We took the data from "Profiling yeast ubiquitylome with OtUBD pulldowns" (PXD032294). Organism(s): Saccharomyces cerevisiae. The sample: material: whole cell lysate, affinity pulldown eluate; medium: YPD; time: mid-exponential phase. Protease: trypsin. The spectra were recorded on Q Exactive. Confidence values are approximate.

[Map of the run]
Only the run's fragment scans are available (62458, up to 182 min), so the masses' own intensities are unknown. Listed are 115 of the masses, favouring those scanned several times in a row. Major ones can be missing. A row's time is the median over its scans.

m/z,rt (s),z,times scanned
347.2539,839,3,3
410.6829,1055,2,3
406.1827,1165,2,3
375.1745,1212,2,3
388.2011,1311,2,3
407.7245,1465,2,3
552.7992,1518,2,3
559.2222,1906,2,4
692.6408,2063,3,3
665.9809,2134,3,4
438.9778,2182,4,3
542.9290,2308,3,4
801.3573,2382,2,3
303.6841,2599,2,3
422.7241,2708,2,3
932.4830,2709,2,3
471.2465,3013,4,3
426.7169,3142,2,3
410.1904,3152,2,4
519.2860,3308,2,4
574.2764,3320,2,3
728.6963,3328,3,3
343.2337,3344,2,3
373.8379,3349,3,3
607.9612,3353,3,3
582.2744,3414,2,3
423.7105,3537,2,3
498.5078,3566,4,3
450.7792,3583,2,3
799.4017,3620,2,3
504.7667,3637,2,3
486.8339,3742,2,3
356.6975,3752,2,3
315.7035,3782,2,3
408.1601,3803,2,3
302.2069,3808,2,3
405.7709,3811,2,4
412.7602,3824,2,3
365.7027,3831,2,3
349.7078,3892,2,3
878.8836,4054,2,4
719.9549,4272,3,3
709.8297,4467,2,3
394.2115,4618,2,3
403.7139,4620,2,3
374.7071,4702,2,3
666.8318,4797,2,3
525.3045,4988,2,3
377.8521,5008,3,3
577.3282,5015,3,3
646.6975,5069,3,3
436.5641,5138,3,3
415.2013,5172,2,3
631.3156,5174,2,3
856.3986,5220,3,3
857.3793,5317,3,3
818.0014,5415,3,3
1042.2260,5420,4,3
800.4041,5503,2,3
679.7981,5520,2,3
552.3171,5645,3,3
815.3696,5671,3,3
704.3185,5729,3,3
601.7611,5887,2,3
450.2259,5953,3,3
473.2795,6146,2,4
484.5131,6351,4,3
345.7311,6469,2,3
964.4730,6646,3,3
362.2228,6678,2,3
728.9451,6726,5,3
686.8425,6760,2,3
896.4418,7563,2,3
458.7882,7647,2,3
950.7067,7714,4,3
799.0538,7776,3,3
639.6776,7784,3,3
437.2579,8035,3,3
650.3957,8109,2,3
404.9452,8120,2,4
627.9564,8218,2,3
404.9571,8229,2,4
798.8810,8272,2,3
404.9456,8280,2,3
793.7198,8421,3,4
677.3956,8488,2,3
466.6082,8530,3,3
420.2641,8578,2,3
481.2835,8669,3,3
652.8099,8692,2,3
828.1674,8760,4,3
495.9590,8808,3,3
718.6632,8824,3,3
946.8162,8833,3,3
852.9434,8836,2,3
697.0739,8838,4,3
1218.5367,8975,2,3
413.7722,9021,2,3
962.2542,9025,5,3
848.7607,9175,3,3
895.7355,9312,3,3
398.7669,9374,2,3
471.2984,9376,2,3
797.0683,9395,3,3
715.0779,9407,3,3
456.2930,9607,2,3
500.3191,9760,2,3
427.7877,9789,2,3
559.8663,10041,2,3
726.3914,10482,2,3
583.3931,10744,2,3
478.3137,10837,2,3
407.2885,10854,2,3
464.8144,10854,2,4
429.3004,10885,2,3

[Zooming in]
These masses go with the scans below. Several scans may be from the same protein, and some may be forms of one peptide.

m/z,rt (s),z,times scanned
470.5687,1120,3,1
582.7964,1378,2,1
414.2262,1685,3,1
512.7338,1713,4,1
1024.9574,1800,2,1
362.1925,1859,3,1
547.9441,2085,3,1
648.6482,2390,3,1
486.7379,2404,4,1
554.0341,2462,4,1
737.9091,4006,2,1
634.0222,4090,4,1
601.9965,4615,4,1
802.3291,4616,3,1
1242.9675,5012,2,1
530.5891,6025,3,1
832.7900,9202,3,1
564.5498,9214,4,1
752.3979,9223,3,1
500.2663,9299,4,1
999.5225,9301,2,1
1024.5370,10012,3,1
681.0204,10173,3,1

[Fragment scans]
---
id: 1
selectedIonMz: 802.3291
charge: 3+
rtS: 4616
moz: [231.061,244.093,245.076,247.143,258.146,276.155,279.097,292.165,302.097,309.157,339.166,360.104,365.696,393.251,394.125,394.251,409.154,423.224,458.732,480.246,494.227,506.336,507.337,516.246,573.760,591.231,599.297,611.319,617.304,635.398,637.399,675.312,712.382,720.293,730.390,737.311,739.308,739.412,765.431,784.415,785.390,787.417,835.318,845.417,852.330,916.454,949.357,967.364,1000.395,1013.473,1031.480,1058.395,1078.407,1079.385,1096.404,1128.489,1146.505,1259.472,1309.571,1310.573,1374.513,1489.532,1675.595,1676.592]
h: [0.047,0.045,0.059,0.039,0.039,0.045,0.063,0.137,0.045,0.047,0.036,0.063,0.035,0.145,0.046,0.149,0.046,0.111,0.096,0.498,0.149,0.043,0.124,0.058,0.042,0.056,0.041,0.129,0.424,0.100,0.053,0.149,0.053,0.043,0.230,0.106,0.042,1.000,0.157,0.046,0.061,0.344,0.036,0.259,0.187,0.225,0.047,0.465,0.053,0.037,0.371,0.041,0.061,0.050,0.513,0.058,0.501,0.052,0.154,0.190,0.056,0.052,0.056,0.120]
Candidate peptides:
  KYSDNEDDEYDDADLHGFEK, 99%
Identified fragments: 276.155 -> y2, 423.224 -> y3, 480.246 -> y4, 617.304 -> y5, 309.157 -> y5++, 730.390 -> y6, 365.696 -> y6++, 845.417 -> y7, 916.454 -> y8, 458.732 -> y8++, 1031.480 -> y9, 516.246 -> y9++, 1146.505 -> y10, 573.760 -> y10++, 1309.571 -> y11, 292.165 -> b2, 494.227 -> b4, 737.311 -> b6, 852.330 -> b7, 967.364 -> b8, 1096.404 -> b9, 1259.472 -> b10, 1374.513 -> b11, 1489.532 -> b12, 1675.595 -> b14, 258.146 -> y2-H2O, 599.297 -> y5-H2O, 712.382 -> y6-H2O, 1013.473 -> y9-H2O, 1128.489 -> y10-H2O, 720.293 -> b6-NH3, 835.318 -> b7-NH3, 949.357 -> b8-H2O, 1078.407 -> b9-H2O, 1079.385 -> b9-NH3, 231.061 -> DD internal, 244.093 -> NE internal, 245.076 -> ED internal, 279.097 -> YD internal, 302.097 -> DDA internal, 360.104 -> EDD internal, 394.125 -> YDD internal, 1310.573 -> y11 iso1

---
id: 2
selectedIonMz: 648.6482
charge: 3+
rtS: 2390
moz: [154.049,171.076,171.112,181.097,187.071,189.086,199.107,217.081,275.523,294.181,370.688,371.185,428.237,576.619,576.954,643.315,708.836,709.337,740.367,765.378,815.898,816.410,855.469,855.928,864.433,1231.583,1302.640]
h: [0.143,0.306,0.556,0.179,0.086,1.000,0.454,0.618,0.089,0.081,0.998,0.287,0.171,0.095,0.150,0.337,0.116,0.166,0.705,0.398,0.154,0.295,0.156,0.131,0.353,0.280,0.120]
Candidate peptides:
  SEPTLNASSSDHKENSLK, 90%
Identified fragments: 855.469 -> y7, 428.237 -> y7++, 1231.583 -> y11, 1302.640 -> y12, 708.836 -> y13++, 765.378 -> y14++, 815.898 -> y15++, 864.433 -> y16++, 576.619 -> y16+++, 217.081 -> b2, 189.086 -> a2, 171.112 -> PT-CO internal, 181.097 -> PT-H2O internal, 199.107 -> PT internal, 576.954 -> y16+++ iso1, 709.337 -> y13++ iso1

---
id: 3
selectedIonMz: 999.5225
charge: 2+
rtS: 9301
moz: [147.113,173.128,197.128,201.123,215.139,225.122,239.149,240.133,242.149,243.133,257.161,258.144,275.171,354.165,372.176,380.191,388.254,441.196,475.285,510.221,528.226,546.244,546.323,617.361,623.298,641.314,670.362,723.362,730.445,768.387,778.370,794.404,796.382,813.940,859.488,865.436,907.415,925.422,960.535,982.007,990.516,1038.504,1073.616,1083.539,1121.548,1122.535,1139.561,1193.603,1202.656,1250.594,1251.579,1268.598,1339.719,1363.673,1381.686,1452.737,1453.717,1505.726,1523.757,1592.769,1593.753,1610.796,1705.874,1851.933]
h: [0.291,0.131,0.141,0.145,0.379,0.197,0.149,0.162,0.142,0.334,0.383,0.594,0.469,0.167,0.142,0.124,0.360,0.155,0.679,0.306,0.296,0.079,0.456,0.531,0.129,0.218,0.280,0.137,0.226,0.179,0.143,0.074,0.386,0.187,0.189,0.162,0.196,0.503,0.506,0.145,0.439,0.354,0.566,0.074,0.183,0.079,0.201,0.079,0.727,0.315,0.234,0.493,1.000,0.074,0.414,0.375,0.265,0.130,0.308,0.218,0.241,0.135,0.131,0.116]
Candidate peptides:
  ELESSIHELTEIAASLQK, 99%
Identified fragments: 147.113 -> y1, 275.171 -> y2, 388.254 -> y3, 475.285 -> y4, 546.323 -> y5, 617.361 -> y6, 730.445 -> y7, 859.488 -> y8, 960.535 -> y9, 1073.616 -> y10, 1202.656 -> y11, 1339.719 -> y12, 670.362 -> y12++, 813.940 -> y15++, 243.133 -> b2, 372.176 -> b3, 546.244 -> b5, 796.382 -> b7, 925.422 -> b8, 1038.504 -> b9, 1139.561 -> b10, 1268.598 -> b11, 1381.686 -> b12, 1523.757 -> b14, 1610.796 -> b15, 1851.933 -> b17, 257.161 -> y2-H2O, 258.144 -> y2-NH3, 225.122 -> b2-H2O, 354.165 -> b3-H2O, 441.196 -> b4-H2O, 528.226 -> b5-H2O, 641.314 -> b6-H2O, 778.370 -> b7-H2O, 907.415 -> b8-H2O, 1121.548 -> b10-H2O, 1250.594 -> b11-H2O, 1363.673 -> b12-H2O, 1592.769 -> b15-H2O, 1705.874 -> b16-H2O, 215.139 -> a2, 768.387 -> a7, 990.516 -> parent-H2O++, 173.128 -> SI-CO internal, 201.123 -> SI internal, 242.149 -> LQ internal, 380.191 -> IHE internal

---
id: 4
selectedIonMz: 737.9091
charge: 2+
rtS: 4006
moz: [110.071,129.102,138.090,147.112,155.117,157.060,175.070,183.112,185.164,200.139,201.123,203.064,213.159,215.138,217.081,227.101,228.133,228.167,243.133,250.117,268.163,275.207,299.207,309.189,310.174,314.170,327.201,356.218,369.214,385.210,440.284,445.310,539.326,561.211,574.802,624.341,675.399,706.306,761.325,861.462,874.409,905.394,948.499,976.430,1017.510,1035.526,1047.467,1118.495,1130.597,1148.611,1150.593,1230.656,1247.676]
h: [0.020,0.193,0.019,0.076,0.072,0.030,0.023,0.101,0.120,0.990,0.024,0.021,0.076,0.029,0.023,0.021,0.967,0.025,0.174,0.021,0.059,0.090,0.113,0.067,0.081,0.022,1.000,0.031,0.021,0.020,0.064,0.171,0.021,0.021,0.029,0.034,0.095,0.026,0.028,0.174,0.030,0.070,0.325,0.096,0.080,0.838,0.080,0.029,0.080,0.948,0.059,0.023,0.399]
Candidate peptides:
  NLVLSSGETEGIKK, 99%
Identified fragments: 147.112 -> y1, 275.207 -> y2, 445.310 -> y4, 675.399 -> y6, 861.462 -> y8, 948.499 -> y9, 1035.526 -> y10, 1148.611 -> y11, 574.802 -> y11++, 1247.676 -> y12, 624.341 -> y12++, 228.133 -> b2, 327.201 -> b3, 440.284 -> b4, 129.102 -> y1-H2O, 1017.510 -> y10-H2O, 1130.597 -> y11-H2O, 1230.656 -> y12-NH3, 309.189 -> b3-H2O, 310.174 -> b3-NH3, 200.139 -> a2, 299.207 -> a3, 157.060 -> SS-H2O internal, 175.070 -> SS internal, 183.112 -> LS-H2O internal, 185.164 -> LV-CO internal, 201.123 -> LS internal, 213.159 -> LV internal

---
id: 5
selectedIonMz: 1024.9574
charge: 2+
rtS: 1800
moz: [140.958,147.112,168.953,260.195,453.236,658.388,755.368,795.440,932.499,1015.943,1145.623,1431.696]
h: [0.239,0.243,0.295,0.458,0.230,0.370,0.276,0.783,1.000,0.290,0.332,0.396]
Candidate peptides:
  ESDGNN[Deamidated]GNDNVHHNNAVIK, 85%
Identified fragments: 147.112 -> y1, 260.195 -> y2, 658.388 -> y6, 795.440 -> y7, 932.499 -> y8, 1145.623 -> y10, 1431.696 -> y13, 1015.943 -> parent-H2O++

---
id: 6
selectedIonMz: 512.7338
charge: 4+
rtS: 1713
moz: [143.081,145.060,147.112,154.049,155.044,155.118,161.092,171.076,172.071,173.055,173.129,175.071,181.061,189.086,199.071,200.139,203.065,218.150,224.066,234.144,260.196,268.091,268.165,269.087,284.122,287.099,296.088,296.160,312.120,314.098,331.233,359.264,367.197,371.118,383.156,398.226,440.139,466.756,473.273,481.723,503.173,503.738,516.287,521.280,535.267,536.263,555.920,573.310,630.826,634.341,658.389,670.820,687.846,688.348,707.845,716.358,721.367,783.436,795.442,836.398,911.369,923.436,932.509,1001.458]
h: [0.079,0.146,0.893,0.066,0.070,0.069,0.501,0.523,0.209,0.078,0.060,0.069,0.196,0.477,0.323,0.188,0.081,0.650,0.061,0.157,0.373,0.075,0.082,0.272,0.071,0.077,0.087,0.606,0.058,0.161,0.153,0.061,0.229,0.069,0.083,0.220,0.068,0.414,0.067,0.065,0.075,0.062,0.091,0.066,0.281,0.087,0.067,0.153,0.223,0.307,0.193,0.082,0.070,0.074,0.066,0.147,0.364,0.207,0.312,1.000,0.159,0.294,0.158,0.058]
Against scan 5, this peptide measures about 0.99 Da lighter. The peaks in common include scan 5's y1, y2, y6, y7 and y8.
Candidate peptides:
  ESDGNNGNDNVHHNNAVIK, 99%
Identified fragments: 147.112 -> y1, 260.196 -> y2, 359.264 -> y3, 658.389 -> y6, 795.442 -> y7, 398.226 -> y7++, 932.509 -> y8, 466.756 -> y8++, 516.287 -> y9++, 573.310 -> y10++, 630.826 -> y11++, 687.846 -> y12++, 716.358 -> y13++, 503.173 -> b5, 707.845 -> y13-NH3++, 199.071 -> b2-H2O, 314.098 -> b3-H2O, 371.118 -> b4-H2O, 189.086 -> a2, 287.099 -> DGN internal, 688.348 -> y12++ iso1

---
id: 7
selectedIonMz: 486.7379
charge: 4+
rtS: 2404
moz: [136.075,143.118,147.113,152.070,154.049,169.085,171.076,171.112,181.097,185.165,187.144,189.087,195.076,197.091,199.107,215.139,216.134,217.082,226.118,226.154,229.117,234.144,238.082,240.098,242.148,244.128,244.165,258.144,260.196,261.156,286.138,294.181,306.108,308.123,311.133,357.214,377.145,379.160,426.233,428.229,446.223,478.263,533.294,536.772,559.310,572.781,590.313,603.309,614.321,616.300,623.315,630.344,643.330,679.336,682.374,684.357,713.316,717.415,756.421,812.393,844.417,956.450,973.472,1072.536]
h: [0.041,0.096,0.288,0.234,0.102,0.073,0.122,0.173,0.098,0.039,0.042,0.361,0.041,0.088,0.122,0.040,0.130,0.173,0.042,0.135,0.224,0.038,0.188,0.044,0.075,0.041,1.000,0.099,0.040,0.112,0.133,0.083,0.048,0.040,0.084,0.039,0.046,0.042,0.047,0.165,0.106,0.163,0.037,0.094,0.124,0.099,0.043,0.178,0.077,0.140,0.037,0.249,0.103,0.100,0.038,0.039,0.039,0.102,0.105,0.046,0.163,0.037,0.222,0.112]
Candidate peptides:
  SEPTLNASSSDHKENSLK, 90%
Identified fragments: 147.113 -> y1, 260.196 -> y2, 590.313 -> y5, 572.781 -> y10++, 616.300 -> y11++, 217.082 -> b2, 189.087 -> a2, 286.138 -> a3

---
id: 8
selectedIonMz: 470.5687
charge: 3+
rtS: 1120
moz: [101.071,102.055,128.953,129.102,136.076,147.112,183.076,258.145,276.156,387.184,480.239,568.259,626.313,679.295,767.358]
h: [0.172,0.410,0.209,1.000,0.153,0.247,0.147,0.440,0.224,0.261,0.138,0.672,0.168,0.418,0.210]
Candidate peptides:
  KKEEQAQYEEK, 99%
Identified fragments: 147.112 -> y1, 276.156 -> y2, 568.259 -> y4, 767.358 -> y6, 129.102 -> b2++, 258.145 -> b4++, 387.184 -> y3-H2O, 679.295 -> y5-NH3, 626.313 -> b5-NH3, 101.071 -> immonium Q, 102.055 -> immonium E, 136.076 -> immonium Y

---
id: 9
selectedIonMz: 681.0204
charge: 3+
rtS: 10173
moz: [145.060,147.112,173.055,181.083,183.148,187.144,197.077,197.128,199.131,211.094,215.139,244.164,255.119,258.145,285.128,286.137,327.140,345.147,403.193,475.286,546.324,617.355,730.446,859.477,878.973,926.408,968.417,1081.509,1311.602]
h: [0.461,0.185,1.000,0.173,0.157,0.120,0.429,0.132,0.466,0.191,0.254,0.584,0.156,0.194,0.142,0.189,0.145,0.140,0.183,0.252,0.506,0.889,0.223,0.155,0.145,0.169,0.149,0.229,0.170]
Relative to scan 3, this peptide measures about 43.01 Da heavier. Shared peaks include that scan's y1, y4, y5, y6, y7 and y8. Moved by the same mass: scan 3's b2 to 286.137, b8 to 968.417, b9 to 1081.509, b11 to 1311.602.
Candidate peptides:
  [Carbamyl]-ELESSIHELTEIAASLQK, 90%
Identified fragments: 147.112 -> y1, 475.286 -> y4, 546.324 -> y5, 617.355 -> y6, 730.446 -> y7, 859.477 -> y8, 173.055 -> b1, 286.137 -> b2, 968.417 -> b8, 1081.509 -> b9, 1311.602 -> b11, 145.060 -> a1, 258.145 -> a2, 187.144 -> LT-CO internal, 197.128 -> LT-H2O internal, 215.139 -> LT internal

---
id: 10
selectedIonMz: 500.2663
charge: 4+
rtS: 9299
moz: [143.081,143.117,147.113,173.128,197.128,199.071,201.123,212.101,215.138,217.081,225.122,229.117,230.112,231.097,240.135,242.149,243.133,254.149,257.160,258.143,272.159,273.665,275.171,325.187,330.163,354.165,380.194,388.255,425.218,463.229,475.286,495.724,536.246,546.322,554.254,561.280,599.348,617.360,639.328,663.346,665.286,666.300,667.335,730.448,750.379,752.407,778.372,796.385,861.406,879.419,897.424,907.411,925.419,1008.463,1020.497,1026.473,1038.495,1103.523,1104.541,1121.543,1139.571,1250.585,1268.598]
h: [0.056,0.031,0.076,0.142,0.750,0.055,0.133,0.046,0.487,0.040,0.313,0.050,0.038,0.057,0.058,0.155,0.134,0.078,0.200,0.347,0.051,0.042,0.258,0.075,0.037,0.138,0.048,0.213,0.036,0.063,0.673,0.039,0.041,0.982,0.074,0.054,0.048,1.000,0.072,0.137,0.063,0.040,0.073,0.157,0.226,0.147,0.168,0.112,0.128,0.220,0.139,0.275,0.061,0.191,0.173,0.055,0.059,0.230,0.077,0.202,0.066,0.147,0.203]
Same neutral mass as scan 3, in a different charge state and at about the same time. Recurring here: scan 3's b11, y1, y2, y3, y4, y5, y6 and y7.
Candidate peptides:
  ELESSIHELTEIAASLQK, 98%
Identified fragments: 147.113 -> y1, 275.171 -> y2, 388.255 -> y3, 475.286 -> y4, 546.322 -> y5, 273.665 -> y5++, 617.360 -> y6, 730.448 -> y7, 243.133 -> b2, 796.385 -> b7, 925.419 -> b8, 1268.598 -> b11, 257.160 -> y2-H2O, 258.143 -> y2-NH3, 599.348 -> y6-H2O, 225.122 -> b2-H2O, 354.165 -> b3-H2O, 778.372 -> b7-H2O, 907.411 -> b8-H2O, 1020.497 -> b9-H2O, 1121.543 -> b10-H2O, 561.280 -> b10-H2O++, 1250.585 -> b11-H2O, 215.138 -> a2, 897.424 -> a8, 143.081 -> AA internal, 173.128 -> SI-CO internal, 199.071 -> ES-H2O internal, 201.123 -> SI internal, 212.101 -> AAS-H2O internal, 217.081 -> ES internal, 230.112 -> AAS internal, 231.097 -> TE internal, 242.149 -> LQ internal, 254.149 -> ASL-H2O internal, 272.159 -> ASL internal, 330.163 -> LES internal, 380.194 -> IHE internal

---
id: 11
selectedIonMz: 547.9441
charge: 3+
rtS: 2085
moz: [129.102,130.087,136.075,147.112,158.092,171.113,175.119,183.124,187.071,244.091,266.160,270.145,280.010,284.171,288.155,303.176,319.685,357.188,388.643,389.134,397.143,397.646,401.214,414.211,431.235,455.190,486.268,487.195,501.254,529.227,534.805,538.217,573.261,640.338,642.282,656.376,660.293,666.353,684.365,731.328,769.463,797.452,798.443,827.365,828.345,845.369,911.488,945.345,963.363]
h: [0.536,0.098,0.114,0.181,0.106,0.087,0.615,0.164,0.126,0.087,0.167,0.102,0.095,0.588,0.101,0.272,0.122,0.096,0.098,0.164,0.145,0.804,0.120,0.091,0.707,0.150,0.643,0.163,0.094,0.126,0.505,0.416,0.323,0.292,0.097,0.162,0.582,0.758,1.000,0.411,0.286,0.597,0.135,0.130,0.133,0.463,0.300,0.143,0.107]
Candidate peptides:
  IRSEPTLNASSSDHK, 99%
Identified fragments: 147.112 -> y1, 284.171 -> y2, 573.261 -> y5, 660.293 -> y6, 731.328 -> y7, 845.369 -> y8, 486.268 -> b4, 684.365 -> b6, 797.452 -> b7, 911.488 -> b8, 129.102 -> y1-H2O, 130.087 -> y1-NH3, 266.160 -> y2-H2O, 642.282 -> y6-H2O, 827.365 -> y8-H2O, 828.345 -> y8-NH3, 666.353 -> b6-H2O, 656.376 -> a6

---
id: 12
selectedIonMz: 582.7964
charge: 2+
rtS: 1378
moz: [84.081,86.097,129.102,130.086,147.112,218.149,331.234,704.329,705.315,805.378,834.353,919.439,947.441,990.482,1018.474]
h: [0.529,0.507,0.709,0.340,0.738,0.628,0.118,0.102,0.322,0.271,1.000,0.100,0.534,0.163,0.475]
Candidate peptides:
  SSTTRGDEIAK, 90%
Identified fragments: 147.112 -> y1, 218.149 -> y2, 331.234 -> y3, 705.315 -> b7, 834.353 -> b8, 947.441 -> b9, 1018.474 -> b10, 129.102 -> y1-H2O, 130.086 -> y1-NH3, 919.439 -> a9, 990.482 -> a10, 84.081 -> immonium K-NH3, 86.097 -> immonium L/I

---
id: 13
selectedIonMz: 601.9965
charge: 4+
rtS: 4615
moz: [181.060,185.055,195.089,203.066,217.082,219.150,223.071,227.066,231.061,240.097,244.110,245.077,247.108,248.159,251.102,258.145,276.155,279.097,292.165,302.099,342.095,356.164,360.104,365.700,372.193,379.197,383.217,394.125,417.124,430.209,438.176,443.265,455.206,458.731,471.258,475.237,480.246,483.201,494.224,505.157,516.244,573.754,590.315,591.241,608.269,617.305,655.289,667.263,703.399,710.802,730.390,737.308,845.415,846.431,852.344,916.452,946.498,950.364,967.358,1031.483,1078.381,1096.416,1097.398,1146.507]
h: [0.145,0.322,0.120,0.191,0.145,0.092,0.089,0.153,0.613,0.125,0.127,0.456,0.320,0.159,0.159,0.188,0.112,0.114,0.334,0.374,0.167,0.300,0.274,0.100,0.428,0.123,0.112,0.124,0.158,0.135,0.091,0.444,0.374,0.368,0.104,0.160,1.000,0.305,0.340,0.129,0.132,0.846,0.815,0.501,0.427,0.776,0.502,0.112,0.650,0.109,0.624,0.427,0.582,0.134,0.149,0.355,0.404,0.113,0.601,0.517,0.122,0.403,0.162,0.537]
The same neutral mass as scan 1, in a different charge state and at about the same time. The peaks in common include scan 1's y6++, y7, y8, y8++, y9, y9++, y10 and y10++.
Candidate peptides:
  KYSDNEDDEYDDADLHGFEK, 99%
Identified fragments: 276.155 -> y2, 480.246 -> y4, 617.305 -> y5, 730.390 -> y6, 365.700 -> y6++, 845.415 -> y7, 916.452 -> y8, 458.731 -> y8++, 1031.483 -> y9, 516.244 -> y9++, 1146.507 -> y10, 573.754 -> y10++, 655.289 -> y11++, 292.165 -> b2, 379.197 -> b3, 494.224 -> b4, 608.269 -> b5, 737.308 -> b6, 852.344 -> b7, 967.358 -> b8, 1096.416 -> b9, 258.145 -> y2-H2O, 710.802 -> y12-H2O++, 591.241 -> b5-NH3, 1078.381 -> b9-H2O, 185.055 -> SD-H2O internal, 195.089 -> HG internal, 203.066 -> SD internal, 217.082 -> ED-CO internal, 227.066 -> ED-H2O internal, 231.061 -> DD internal, 245.077 -> ED internal, 251.102 -> YS internal, 279.097 -> YD internal, 302.099 -> DDA internal, 342.095 -> EDD-H2O internal, 360.104 -> EDD internal, 394.125 -> YDD internal, 417.124 -> DDAD internal

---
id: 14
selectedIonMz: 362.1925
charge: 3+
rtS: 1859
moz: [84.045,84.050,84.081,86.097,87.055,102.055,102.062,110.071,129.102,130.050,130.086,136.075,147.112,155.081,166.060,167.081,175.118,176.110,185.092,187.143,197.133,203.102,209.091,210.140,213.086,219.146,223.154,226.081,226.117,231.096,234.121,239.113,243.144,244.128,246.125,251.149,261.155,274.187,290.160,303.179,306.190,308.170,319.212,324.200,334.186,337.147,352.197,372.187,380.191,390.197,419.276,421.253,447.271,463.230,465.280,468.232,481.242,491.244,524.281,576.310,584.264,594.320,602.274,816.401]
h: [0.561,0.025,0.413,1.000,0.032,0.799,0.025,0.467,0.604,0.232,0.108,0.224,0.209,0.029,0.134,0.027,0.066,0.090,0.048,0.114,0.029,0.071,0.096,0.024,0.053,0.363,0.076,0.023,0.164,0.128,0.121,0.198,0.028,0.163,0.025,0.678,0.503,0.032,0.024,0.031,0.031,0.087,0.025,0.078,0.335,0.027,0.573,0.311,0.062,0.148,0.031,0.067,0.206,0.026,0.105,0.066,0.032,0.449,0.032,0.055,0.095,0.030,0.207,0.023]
Candidate peptides:
  IHTLETENK, 99%
Identified fragments: 147.112 -> y1, 261.155 -> y2, 390.197 -> y3, 491.244 -> y4, 246.125 -> y4++, 251.149 -> b2, 352.197 -> b3, 465.280 -> b4, 594.320 -> b5, 129.102 -> y1-H2O, 130.086 -> y1-NH3, 243.144 -> y2-H2O, 244.128 -> y2-NH3, 372.187 -> y3-H2O, 602.274 -> y5-H2O, 816.401 -> y7-H2O, 334.186 -> b3-H2O, 447.271 -> b4-H2O, 576.310 -> b5-H2O, 223.154 -> a2, 324.200 -> a3, 203.102 -> ET-CO internal, 213.086 -> ET-H2O internal, 231.096 -> ET internal, 239.113 -> HT internal, 481.242 -> HTLE internal, 84.045 -> immonium E-H2O, 84.081 -> immonium K-NH3, 86.097 -> immonium L/I, 87.055 -> immonium N, 102.055 -> immonium E, 110.071 -> immonium H

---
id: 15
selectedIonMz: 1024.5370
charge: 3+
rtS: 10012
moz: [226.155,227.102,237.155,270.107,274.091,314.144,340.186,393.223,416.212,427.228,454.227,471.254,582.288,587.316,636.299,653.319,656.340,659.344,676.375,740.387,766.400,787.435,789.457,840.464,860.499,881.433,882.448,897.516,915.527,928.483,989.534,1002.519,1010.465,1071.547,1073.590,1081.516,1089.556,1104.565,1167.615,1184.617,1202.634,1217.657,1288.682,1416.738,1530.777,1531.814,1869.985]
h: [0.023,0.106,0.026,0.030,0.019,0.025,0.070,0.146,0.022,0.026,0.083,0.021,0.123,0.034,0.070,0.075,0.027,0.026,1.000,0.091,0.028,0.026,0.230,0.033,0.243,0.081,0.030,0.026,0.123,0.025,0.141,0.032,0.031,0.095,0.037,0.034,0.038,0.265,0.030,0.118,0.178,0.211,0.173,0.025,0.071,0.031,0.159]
Candidate peptides:
  [Acetyl]-SSAKPINVYSIPELNQALDEALPSVFAR, 99%
Identified fragments: 393.223 -> y3, 676.375 -> y6, 789.457 -> y7, 860.499 -> y8, 989.534 -> y9, 1104.565 -> y10, 1217.657 -> y11, 1288.682 -> y12, 1416.738 -> y13, 1530.777 -> y14, 416.212 -> b4, 740.387 -> b7, 1002.519 -> b9, 1089.556 -> b10, 1202.634 -> b11, 659.344 -> y6-NH3, 270.107 -> b3-H2O, 1071.547 -> b10-H2O, 1184.617 -> b11-H2O, 226.155 -> KP internal, 227.102 -> PE internal, 314.144 -> NQA internal, 340.186 -> IPE internal, 427.228 -> LNQA internal, 454.227 -> PELN internal, 582.288 -> PELNQ internal, 587.316 -> PINVY internal, 653.319 -> PELNQA internal

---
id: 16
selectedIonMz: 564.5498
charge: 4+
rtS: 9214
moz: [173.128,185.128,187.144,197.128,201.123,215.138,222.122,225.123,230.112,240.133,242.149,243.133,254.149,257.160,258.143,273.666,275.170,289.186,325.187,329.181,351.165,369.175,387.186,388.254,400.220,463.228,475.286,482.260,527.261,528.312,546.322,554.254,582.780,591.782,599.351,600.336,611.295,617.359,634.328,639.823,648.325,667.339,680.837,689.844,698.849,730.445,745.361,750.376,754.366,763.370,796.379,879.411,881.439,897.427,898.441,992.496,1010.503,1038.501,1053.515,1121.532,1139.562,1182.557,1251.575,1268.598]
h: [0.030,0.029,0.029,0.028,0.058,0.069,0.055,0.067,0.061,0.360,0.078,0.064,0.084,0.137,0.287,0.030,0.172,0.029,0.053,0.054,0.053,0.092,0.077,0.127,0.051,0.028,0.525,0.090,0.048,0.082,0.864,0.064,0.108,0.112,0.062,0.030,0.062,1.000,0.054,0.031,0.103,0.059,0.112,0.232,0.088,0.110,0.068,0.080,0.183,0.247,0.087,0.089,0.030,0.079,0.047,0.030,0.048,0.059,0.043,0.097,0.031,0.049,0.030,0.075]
Compared with scan 10, this peptide measures about 257.13 Da heavier. The peaks in common include scan 10's y2, y3, y4, y5, y5++, y6 and y7. Moved by the same mass: scan 10's b7 to 1053.515 (b9 here), b8 to 1182.557 (b10 here).
Candidate peptides:
  EKELESSIHELTEIAASLQK, 99%
Identified fragments: 275.170 -> y2, 388.254 -> y3, 475.286 -> y4, 546.322 -> y5, 273.666 -> y5++, 617.359 -> y6, 730.445 -> y7, 258.143 -> b2, 387.186 -> b3, 1053.515 -> b9, 527.261 -> b9++, 1182.557 -> b10, 591.782 -> b10++, 648.325 -> b11++, 698.849 -> b12++, 763.370 -> b13++, 257.160 -> y2-H2O, 528.312 -> y5-H2O, 599.351 -> y6-H2O, 600.336 -> y6-NH3, 240.133 -> b2-H2O, 369.175 -> b3-H2O, 482.260 -> b4-H2O, 611.295 -> b5-H2O, 898.441 -> b8-H2O, 582.780 -> b10-H2O++, 689.844 -> b12-H2O++, 754.366 -> b13-H2O++, 173.128 -> SI-CO internal, 185.128 -> IA internal, 187.144 -> LT-CO internal, 197.128 -> LT-H2O internal, 201.123 -> SI internal, 215.138 -> LT internal, 225.123 -> EL-H2O internal, 230.112 -> AAS internal, 242.149 -> LQ internal, 243.133 -> EL internal, 329.181 -> SLQ internal, 400.220 -> ASLQ internal

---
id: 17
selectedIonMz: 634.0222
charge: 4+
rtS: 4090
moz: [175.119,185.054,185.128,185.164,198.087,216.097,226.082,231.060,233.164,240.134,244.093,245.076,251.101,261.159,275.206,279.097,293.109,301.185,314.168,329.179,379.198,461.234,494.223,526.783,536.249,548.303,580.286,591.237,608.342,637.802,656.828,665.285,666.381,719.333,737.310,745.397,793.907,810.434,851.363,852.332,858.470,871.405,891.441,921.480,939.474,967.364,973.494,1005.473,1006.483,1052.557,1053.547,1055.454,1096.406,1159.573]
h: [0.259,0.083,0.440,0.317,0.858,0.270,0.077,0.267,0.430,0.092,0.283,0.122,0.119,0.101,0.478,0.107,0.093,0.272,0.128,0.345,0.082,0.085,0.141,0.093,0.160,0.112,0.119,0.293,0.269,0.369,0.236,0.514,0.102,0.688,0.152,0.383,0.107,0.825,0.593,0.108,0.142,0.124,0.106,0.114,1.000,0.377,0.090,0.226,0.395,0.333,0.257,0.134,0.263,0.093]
Relative to scan 1, the neutral mass is about 128.09 Da heavier. The peaks in common include scan 1's b4, b6, b7, b8 and b9. Moved by the same mass: scan 1's y4 to 608.342 (y5 here), y5 to 745.397 (y6 here), y6 to 858.470 (y7 here), y7 to 973.494 (y8 here), y9 to 1159.573 (y10 here).
Candidate peptides:
  KYSDNEDDEYDDADLHGFEKK, 99%
Identified fragments: 275.206 -> y2, 608.342 -> y5, 745.397 -> y6, 858.470 -> y7, 973.494 -> y8, 1159.573 -> y10, 580.286 -> y10++, 637.802 -> y11++, 719.333 -> y12++, 379.198 -> b3, 494.223 -> b4, 737.310 -> b6, 852.332 -> b7, 967.364 -> b8, 1096.406 -> b9, 591.237 -> b5-NH3

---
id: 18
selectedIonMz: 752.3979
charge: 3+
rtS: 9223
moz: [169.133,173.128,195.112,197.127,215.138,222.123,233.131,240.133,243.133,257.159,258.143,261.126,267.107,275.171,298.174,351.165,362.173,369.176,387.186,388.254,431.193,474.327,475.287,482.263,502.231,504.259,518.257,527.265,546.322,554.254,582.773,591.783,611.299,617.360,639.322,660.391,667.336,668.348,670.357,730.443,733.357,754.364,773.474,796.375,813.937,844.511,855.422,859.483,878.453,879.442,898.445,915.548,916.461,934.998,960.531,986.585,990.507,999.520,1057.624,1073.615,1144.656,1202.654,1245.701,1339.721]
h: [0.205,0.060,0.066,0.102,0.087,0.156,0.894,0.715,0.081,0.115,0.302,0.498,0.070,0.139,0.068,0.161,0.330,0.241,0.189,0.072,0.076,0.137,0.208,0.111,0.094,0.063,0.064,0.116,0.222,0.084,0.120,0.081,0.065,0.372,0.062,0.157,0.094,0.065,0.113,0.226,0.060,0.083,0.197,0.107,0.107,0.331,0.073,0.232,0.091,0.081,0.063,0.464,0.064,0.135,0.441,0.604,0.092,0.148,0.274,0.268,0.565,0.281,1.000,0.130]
The same neutral mass as scan 16, at another charge and at about the same time. Shared peaks include that scan's b9++, b10++, y2, y3, y4, y5, y6 and y7.
Candidate peptides:
  EKELESSIHELTEIAASLQK, 99%
Identified fragments: 275.171 -> y2, 388.254 -> y3, 475.287 -> y4, 546.322 -> y5, 617.360 -> y6, 730.443 -> y7, 859.483 -> y8, 960.531 -> y9, 1073.615 -> y10, 1202.654 -> y11, 1339.721 -> y12, 670.357 -> y12++, 813.937 -> y15++, 878.453 -> y16++, 934.998 -> y17++, 999.520 -> y18++, 258.143 -> b2, 387.186 -> b3, 916.461 -> b8, 527.265 -> b9++, 591.783 -> b10++, 855.422 -> b15++, 257.159 -> y2-H2O, 990.507 -> y18-H2O++, 240.133 -> b2-H2O, 369.176 -> b3-H2O, 482.263 -> b4-H2O, 611.299 -> b5-H2O, 898.445 -> b8-H2O, 518.257 -> b9-H2O++, 582.773 -> b10-H2O++, 639.322 -> b11-H2O++, 754.364 -> b13-H2O++, 197.127 -> LT-H2O internal, 215.138 -> LT internal, 243.133 -> EL internal, 267.107 -> HE internal

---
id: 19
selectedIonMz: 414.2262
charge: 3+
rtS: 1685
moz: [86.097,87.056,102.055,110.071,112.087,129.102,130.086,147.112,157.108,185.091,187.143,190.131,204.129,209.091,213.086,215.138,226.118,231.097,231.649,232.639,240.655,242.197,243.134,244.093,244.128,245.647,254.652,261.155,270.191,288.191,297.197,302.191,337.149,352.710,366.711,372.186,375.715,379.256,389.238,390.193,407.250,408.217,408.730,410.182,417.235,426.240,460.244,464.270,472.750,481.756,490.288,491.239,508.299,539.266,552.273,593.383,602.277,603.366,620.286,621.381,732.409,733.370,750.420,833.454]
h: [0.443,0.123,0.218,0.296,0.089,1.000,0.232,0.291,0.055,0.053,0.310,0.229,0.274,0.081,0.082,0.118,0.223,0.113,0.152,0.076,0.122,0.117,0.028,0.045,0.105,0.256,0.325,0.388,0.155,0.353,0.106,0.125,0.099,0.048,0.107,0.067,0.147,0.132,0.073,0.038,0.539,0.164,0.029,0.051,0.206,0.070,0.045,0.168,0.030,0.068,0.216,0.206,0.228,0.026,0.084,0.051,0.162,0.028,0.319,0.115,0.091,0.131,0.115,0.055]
Compared with scan 14, the neutral mass is about 156.10 Da heavier. Shared peaks include that scan's y1, y2, y3 and y4. Moved by the same mass: that scan's b2 to 407.250 (b3 here), b3 to 508.299 (b4 here), b4 to 621.381 (b5 here), b5 to 750.420 (b6 here).
Candidate peptides:
  RIHTLETENK, 99%
Identified fragments: 147.112 -> y1, 261.155 -> y2, 390.193 -> y3, 491.239 -> y4, 620.286 -> y5, 733.370 -> y6, 270.191 -> b2, 407.250 -> b3, 204.129 -> b3++, 508.299 -> b4, 254.652 -> b4++, 621.381 -> b5, 750.420 -> b6, 375.715 -> b6++, 426.240 -> b7++, 129.102 -> y1-H2O, 130.086 -> y1-NH3, 244.128 -> y2-NH3, 372.186 -> y3-H2O, 602.277 -> y5-H2O, 389.238 -> b3-H2O, 490.288 -> b4-H2O, 245.647 -> b4-H2O++, 603.366 -> b5-H2O, 302.191 -> b5-H2O++, 732.409 -> b6-H2O, 366.711 -> b6-H2O++, 833.454 -> b7-H2O, 417.235 -> b7-H2O++, 481.756 -> b8-H2O++, 539.266 -> b9-NH3++, 242.197 -> a2, 379.256 -> a3, 593.383 -> a5, 408.217 -> parent-H2O+++, 187.143 -> TL-CO internal, 213.086 -> ET-H2O internal, 215.138 -> TL internal, 231.097 -> ET internal, 243.134 -> LE internal, 244.093 -> EN internal, 86.097 -> immonium L/I, 87.056 -> immonium N, 102.055 -> immonium E, 110.071 -> immonium H, 112.087 -> immonium R-NH3

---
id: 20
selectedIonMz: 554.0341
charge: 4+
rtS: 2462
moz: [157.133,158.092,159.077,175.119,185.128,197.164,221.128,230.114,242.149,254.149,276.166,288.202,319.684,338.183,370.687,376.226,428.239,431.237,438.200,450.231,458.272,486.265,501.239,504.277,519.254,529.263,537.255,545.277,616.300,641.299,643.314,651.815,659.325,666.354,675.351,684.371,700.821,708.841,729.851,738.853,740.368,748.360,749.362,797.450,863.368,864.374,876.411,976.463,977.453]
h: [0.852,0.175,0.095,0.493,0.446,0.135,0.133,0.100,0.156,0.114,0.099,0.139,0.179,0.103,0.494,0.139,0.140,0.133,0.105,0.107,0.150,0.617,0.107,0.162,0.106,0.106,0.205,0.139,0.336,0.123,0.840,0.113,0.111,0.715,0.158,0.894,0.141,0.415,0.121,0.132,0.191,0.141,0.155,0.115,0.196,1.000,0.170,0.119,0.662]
Relative to scan 2, the neutral mass is about 269.18 Da heavier. Shared peaks include scan 2's y7++ and y13++. Shifted by that mass: that scan's b2 to 486.265 (b4 here).
Candidate peptides:
  IRSEPTLNASSSDHKENSLK, 90%
Identified fragments: 428.239 -> y7++, 529.263 -> y9++, 616.300 -> y11++, 651.815 -> y12++, 708.841 -> y13++, 486.265 -> b4, 684.371 -> b6, 797.450 -> b7, 748.360 -> b14++, 977.453 -> b18++, 643.314 -> y12-NH3++, 666.354 -> b6-H2O, 458.272 -> a4

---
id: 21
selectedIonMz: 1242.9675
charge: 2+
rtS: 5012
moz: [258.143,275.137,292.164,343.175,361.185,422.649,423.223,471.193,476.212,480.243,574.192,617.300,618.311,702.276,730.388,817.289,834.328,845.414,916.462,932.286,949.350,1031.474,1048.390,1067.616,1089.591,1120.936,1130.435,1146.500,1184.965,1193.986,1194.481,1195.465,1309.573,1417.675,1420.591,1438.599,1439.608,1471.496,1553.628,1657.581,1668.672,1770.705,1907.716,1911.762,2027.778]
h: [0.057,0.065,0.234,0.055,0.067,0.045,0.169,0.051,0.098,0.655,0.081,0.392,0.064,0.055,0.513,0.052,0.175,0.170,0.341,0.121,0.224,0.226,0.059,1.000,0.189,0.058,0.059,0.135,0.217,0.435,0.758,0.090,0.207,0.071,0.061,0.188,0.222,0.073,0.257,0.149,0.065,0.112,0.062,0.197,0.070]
Against scan 1, this peptide measures about 79.95 Da heavier. Shared peaks include scan 1's y4, y5, y6, y7, y8, y9, y10 and y11. Moved by the same mass: scan 1's b4 to 574.192, b7 to 932.286.
Candidate peptides:
  KYS[Phospho]DNEDDEYDDADLHGFEK, 98%
Identified fragments: 423.223 -> y3, 480.243 -> y4, 617.300 -> y5, 730.388 -> y6, 845.414 -> y7, 916.462 -> y8, 1031.474 -> y9, 1146.500 -> y10, 1309.573 -> y11, 1438.599 -> y12, 1553.628 -> y13, 1668.672 -> y14, 1911.762 -> y16, 292.164 -> b2, 574.192 -> b4, 817.289 -> b6, 932.286 -> b7, 258.143 -> y2-H2O, 1420.591 -> y12-H2O, 1048.390 -> y18-H3PO4++, 275.137 -> b2-NH3, 361.185 -> b3-H3PO4, 476.212 -> b4-H3PO4, 834.328 -> b7-H3PO4, 949.350 -> b8-H3PO4, 1471.496 -> b12-H3PO4, 1657.581 -> b14-H3PO4, 1907.716 -> b16-H3PO4, 1120.936 -> b19-H3PO4++, 1193.986 -> parent-H3PO4++, 1194.481 -> parent-H3PO4++ iso1, 1439.608 -> y12 iso1

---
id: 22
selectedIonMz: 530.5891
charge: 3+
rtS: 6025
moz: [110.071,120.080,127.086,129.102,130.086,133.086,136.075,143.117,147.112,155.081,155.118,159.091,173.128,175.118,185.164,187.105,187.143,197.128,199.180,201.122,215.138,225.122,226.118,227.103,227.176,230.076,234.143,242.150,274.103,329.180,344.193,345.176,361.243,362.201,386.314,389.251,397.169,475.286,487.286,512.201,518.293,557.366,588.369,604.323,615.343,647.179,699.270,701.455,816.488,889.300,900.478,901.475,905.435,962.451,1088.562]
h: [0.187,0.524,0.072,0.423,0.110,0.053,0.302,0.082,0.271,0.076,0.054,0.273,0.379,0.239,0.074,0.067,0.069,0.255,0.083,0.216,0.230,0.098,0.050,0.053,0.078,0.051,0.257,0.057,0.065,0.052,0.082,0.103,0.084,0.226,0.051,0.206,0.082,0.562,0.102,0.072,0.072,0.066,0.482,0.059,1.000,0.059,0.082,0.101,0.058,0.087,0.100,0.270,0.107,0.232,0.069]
Candidate peptides:
  ELGDDDEDLLIQSK, 99%
Identified fragments: 147.112 -> y1, 234.143 -> y2, 362.201 -> y3, 475.286 -> y4, 588.369 -> y5, 701.455 -> y6, 816.488 -> y7, 889.300 -> b8, 129.102 -> y1-H2O, 130.086 -> y1-NH3, 344.193 -> y3-H2O, 345.176 -> y3-NH3, 225.122 -> b2-H2O, 397.169 -> b4-H2O, 512.201 -> b5-H2O, 215.138 -> a2, 329.180 -> IQS internal

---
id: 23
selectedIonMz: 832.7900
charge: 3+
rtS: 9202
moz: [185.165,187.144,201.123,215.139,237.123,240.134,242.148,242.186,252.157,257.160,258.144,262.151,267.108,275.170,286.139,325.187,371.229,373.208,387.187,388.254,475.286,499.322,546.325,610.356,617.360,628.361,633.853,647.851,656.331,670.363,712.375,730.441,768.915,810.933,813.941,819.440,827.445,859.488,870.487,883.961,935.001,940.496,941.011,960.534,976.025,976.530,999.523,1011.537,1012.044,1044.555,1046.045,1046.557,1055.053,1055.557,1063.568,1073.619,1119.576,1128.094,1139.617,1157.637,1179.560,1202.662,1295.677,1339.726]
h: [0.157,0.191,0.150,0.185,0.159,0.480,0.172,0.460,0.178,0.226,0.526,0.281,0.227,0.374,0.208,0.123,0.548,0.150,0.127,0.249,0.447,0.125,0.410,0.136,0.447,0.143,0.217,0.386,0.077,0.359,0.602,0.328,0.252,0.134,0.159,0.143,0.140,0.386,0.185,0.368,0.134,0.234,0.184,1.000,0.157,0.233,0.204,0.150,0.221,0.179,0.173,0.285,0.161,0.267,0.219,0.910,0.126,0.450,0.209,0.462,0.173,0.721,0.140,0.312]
Compared with scan 18, this peptide measures about 241.18 Da heavier. Recurring here: that scan's y9, y10, y11, y12, y12++, y15++, y17++ and y18++. Shifted by that mass, divided by the ion's charge: scan 18's b2 to 499.322 (b4 here), b3 to 628.361 (b5 here), b8 to 1157.637 (b10 here), b9++ to 647.851 (b11++ here), b10++ to 712.375 (b12++ here).
Candidate peptides:
  LKEKELESSIHELTEIAASLQK, 99%
Identified fragments: 275.170 -> y2, 388.254 -> y3, 475.286 -> y4, 546.325 -> y5, 617.360 -> y6, 730.441 -> y7, 859.488 -> y8, 960.534 -> y9, 1073.619 -> y10, 1202.662 -> y11, 1339.726 -> y12, 670.363 -> y12++, 813.941 -> y15++, 935.001 -> y17++, 999.523 -> y18++, 1063.568 -> y19++, 1128.094 -> y20++, 242.186 -> b2, 371.229 -> b3, 499.322 -> b4, 628.361 -> b5, 870.487 -> b7, 1044.555 -> b9, 1157.637 -> b10, 647.851 -> b11++, 712.375 -> b12++, 768.915 -> b13++, 819.440 -> b14++, 883.961 -> b15++, 940.496 -> b16++, 976.025 -> b17++, 1011.537 -> b18++, 1055.053 -> b19++, 257.160 -> y2-H2O, 258.144 -> y2-NH3, 1119.576 -> y20-NH3++, 610.356 -> b5-H2O, 1139.617 -> b10-H2O, 810.933 -> b14-NH3++, 1046.045 -> b19-H2O++, 187.144 -> LT-CO internal, 201.123 -> SI internal, 215.139 -> LT internal, 242.148 -> LQ internal, 267.108 -> HE internal, 387.187 -> EKE internal, 976.530 -> b17++ iso1, 1012.044 -> b18++ iso1, 1055.557 -> b19++ iso1

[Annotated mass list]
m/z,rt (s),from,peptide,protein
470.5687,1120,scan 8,KKEEQAQYEEK,TIM11
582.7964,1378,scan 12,SSTTRGDEIAK,MET4
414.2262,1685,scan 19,RIHTLETENK,MET4
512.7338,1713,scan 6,ESDGNNGNDNVHHNNAVIK,MET4
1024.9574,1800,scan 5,ESDGNN[Deamidated]GNDNVHHNNAVIK,MET4
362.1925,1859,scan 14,IHTLETENK,MET4
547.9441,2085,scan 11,IRSEPTLNASSSDHK,MET4
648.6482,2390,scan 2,SEPTLNASSSDHKENSLK,MET4
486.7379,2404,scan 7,SEPTLNASSSDHKENSLK,MET4
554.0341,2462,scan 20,IRSEPTLNASSSDHKENSLK,MET4
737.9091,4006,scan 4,NLVLSSGETEGIKK,MET4
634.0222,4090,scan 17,KYSDNEDDEYDDADLHGFEKK,MET4
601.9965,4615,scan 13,KYSDNEDDEYDDADLHGFEK,MET4
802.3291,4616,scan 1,KYSDNEDDEYDDADLHGFEK,MET4
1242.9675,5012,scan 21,KYS[Phospho]DNEDDEYDDADLHGFEK,MET4
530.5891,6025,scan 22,ELGDDDEDLLIQSK,MET4
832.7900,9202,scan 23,LKEKELESSIHELTEIAASLQK,MET4
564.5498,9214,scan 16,EKELESSIHELTEIAASLQK,MET4
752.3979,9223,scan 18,EKELESSIHELTEIAASLQK,MET4
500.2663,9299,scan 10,ELESSIHELTEIAASLQK,MET4
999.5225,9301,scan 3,ELESSIHELTEIAASLQK,MET4
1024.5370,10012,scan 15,[Acetyl]-SSAKPINVYSIPELNQALDEALPSVFAR,SPC2
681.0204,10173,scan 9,[Carbamyl]-ELESSIHELTEIAASLQK,MET4

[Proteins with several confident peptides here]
- Scans 1, 2, 3, 4, 5, 6, 7, 9, 10, 11, 12, 13, 14, 16, 17, 18, 19, 20, 21, 22 and 23: 14 peptides of Transcriptional activator of sulfur metabolism MET4 (MET4, P32389). These scans cover residues 496-545, 562-582, 588-601, 609-640 and 644-657 of its 672 residues.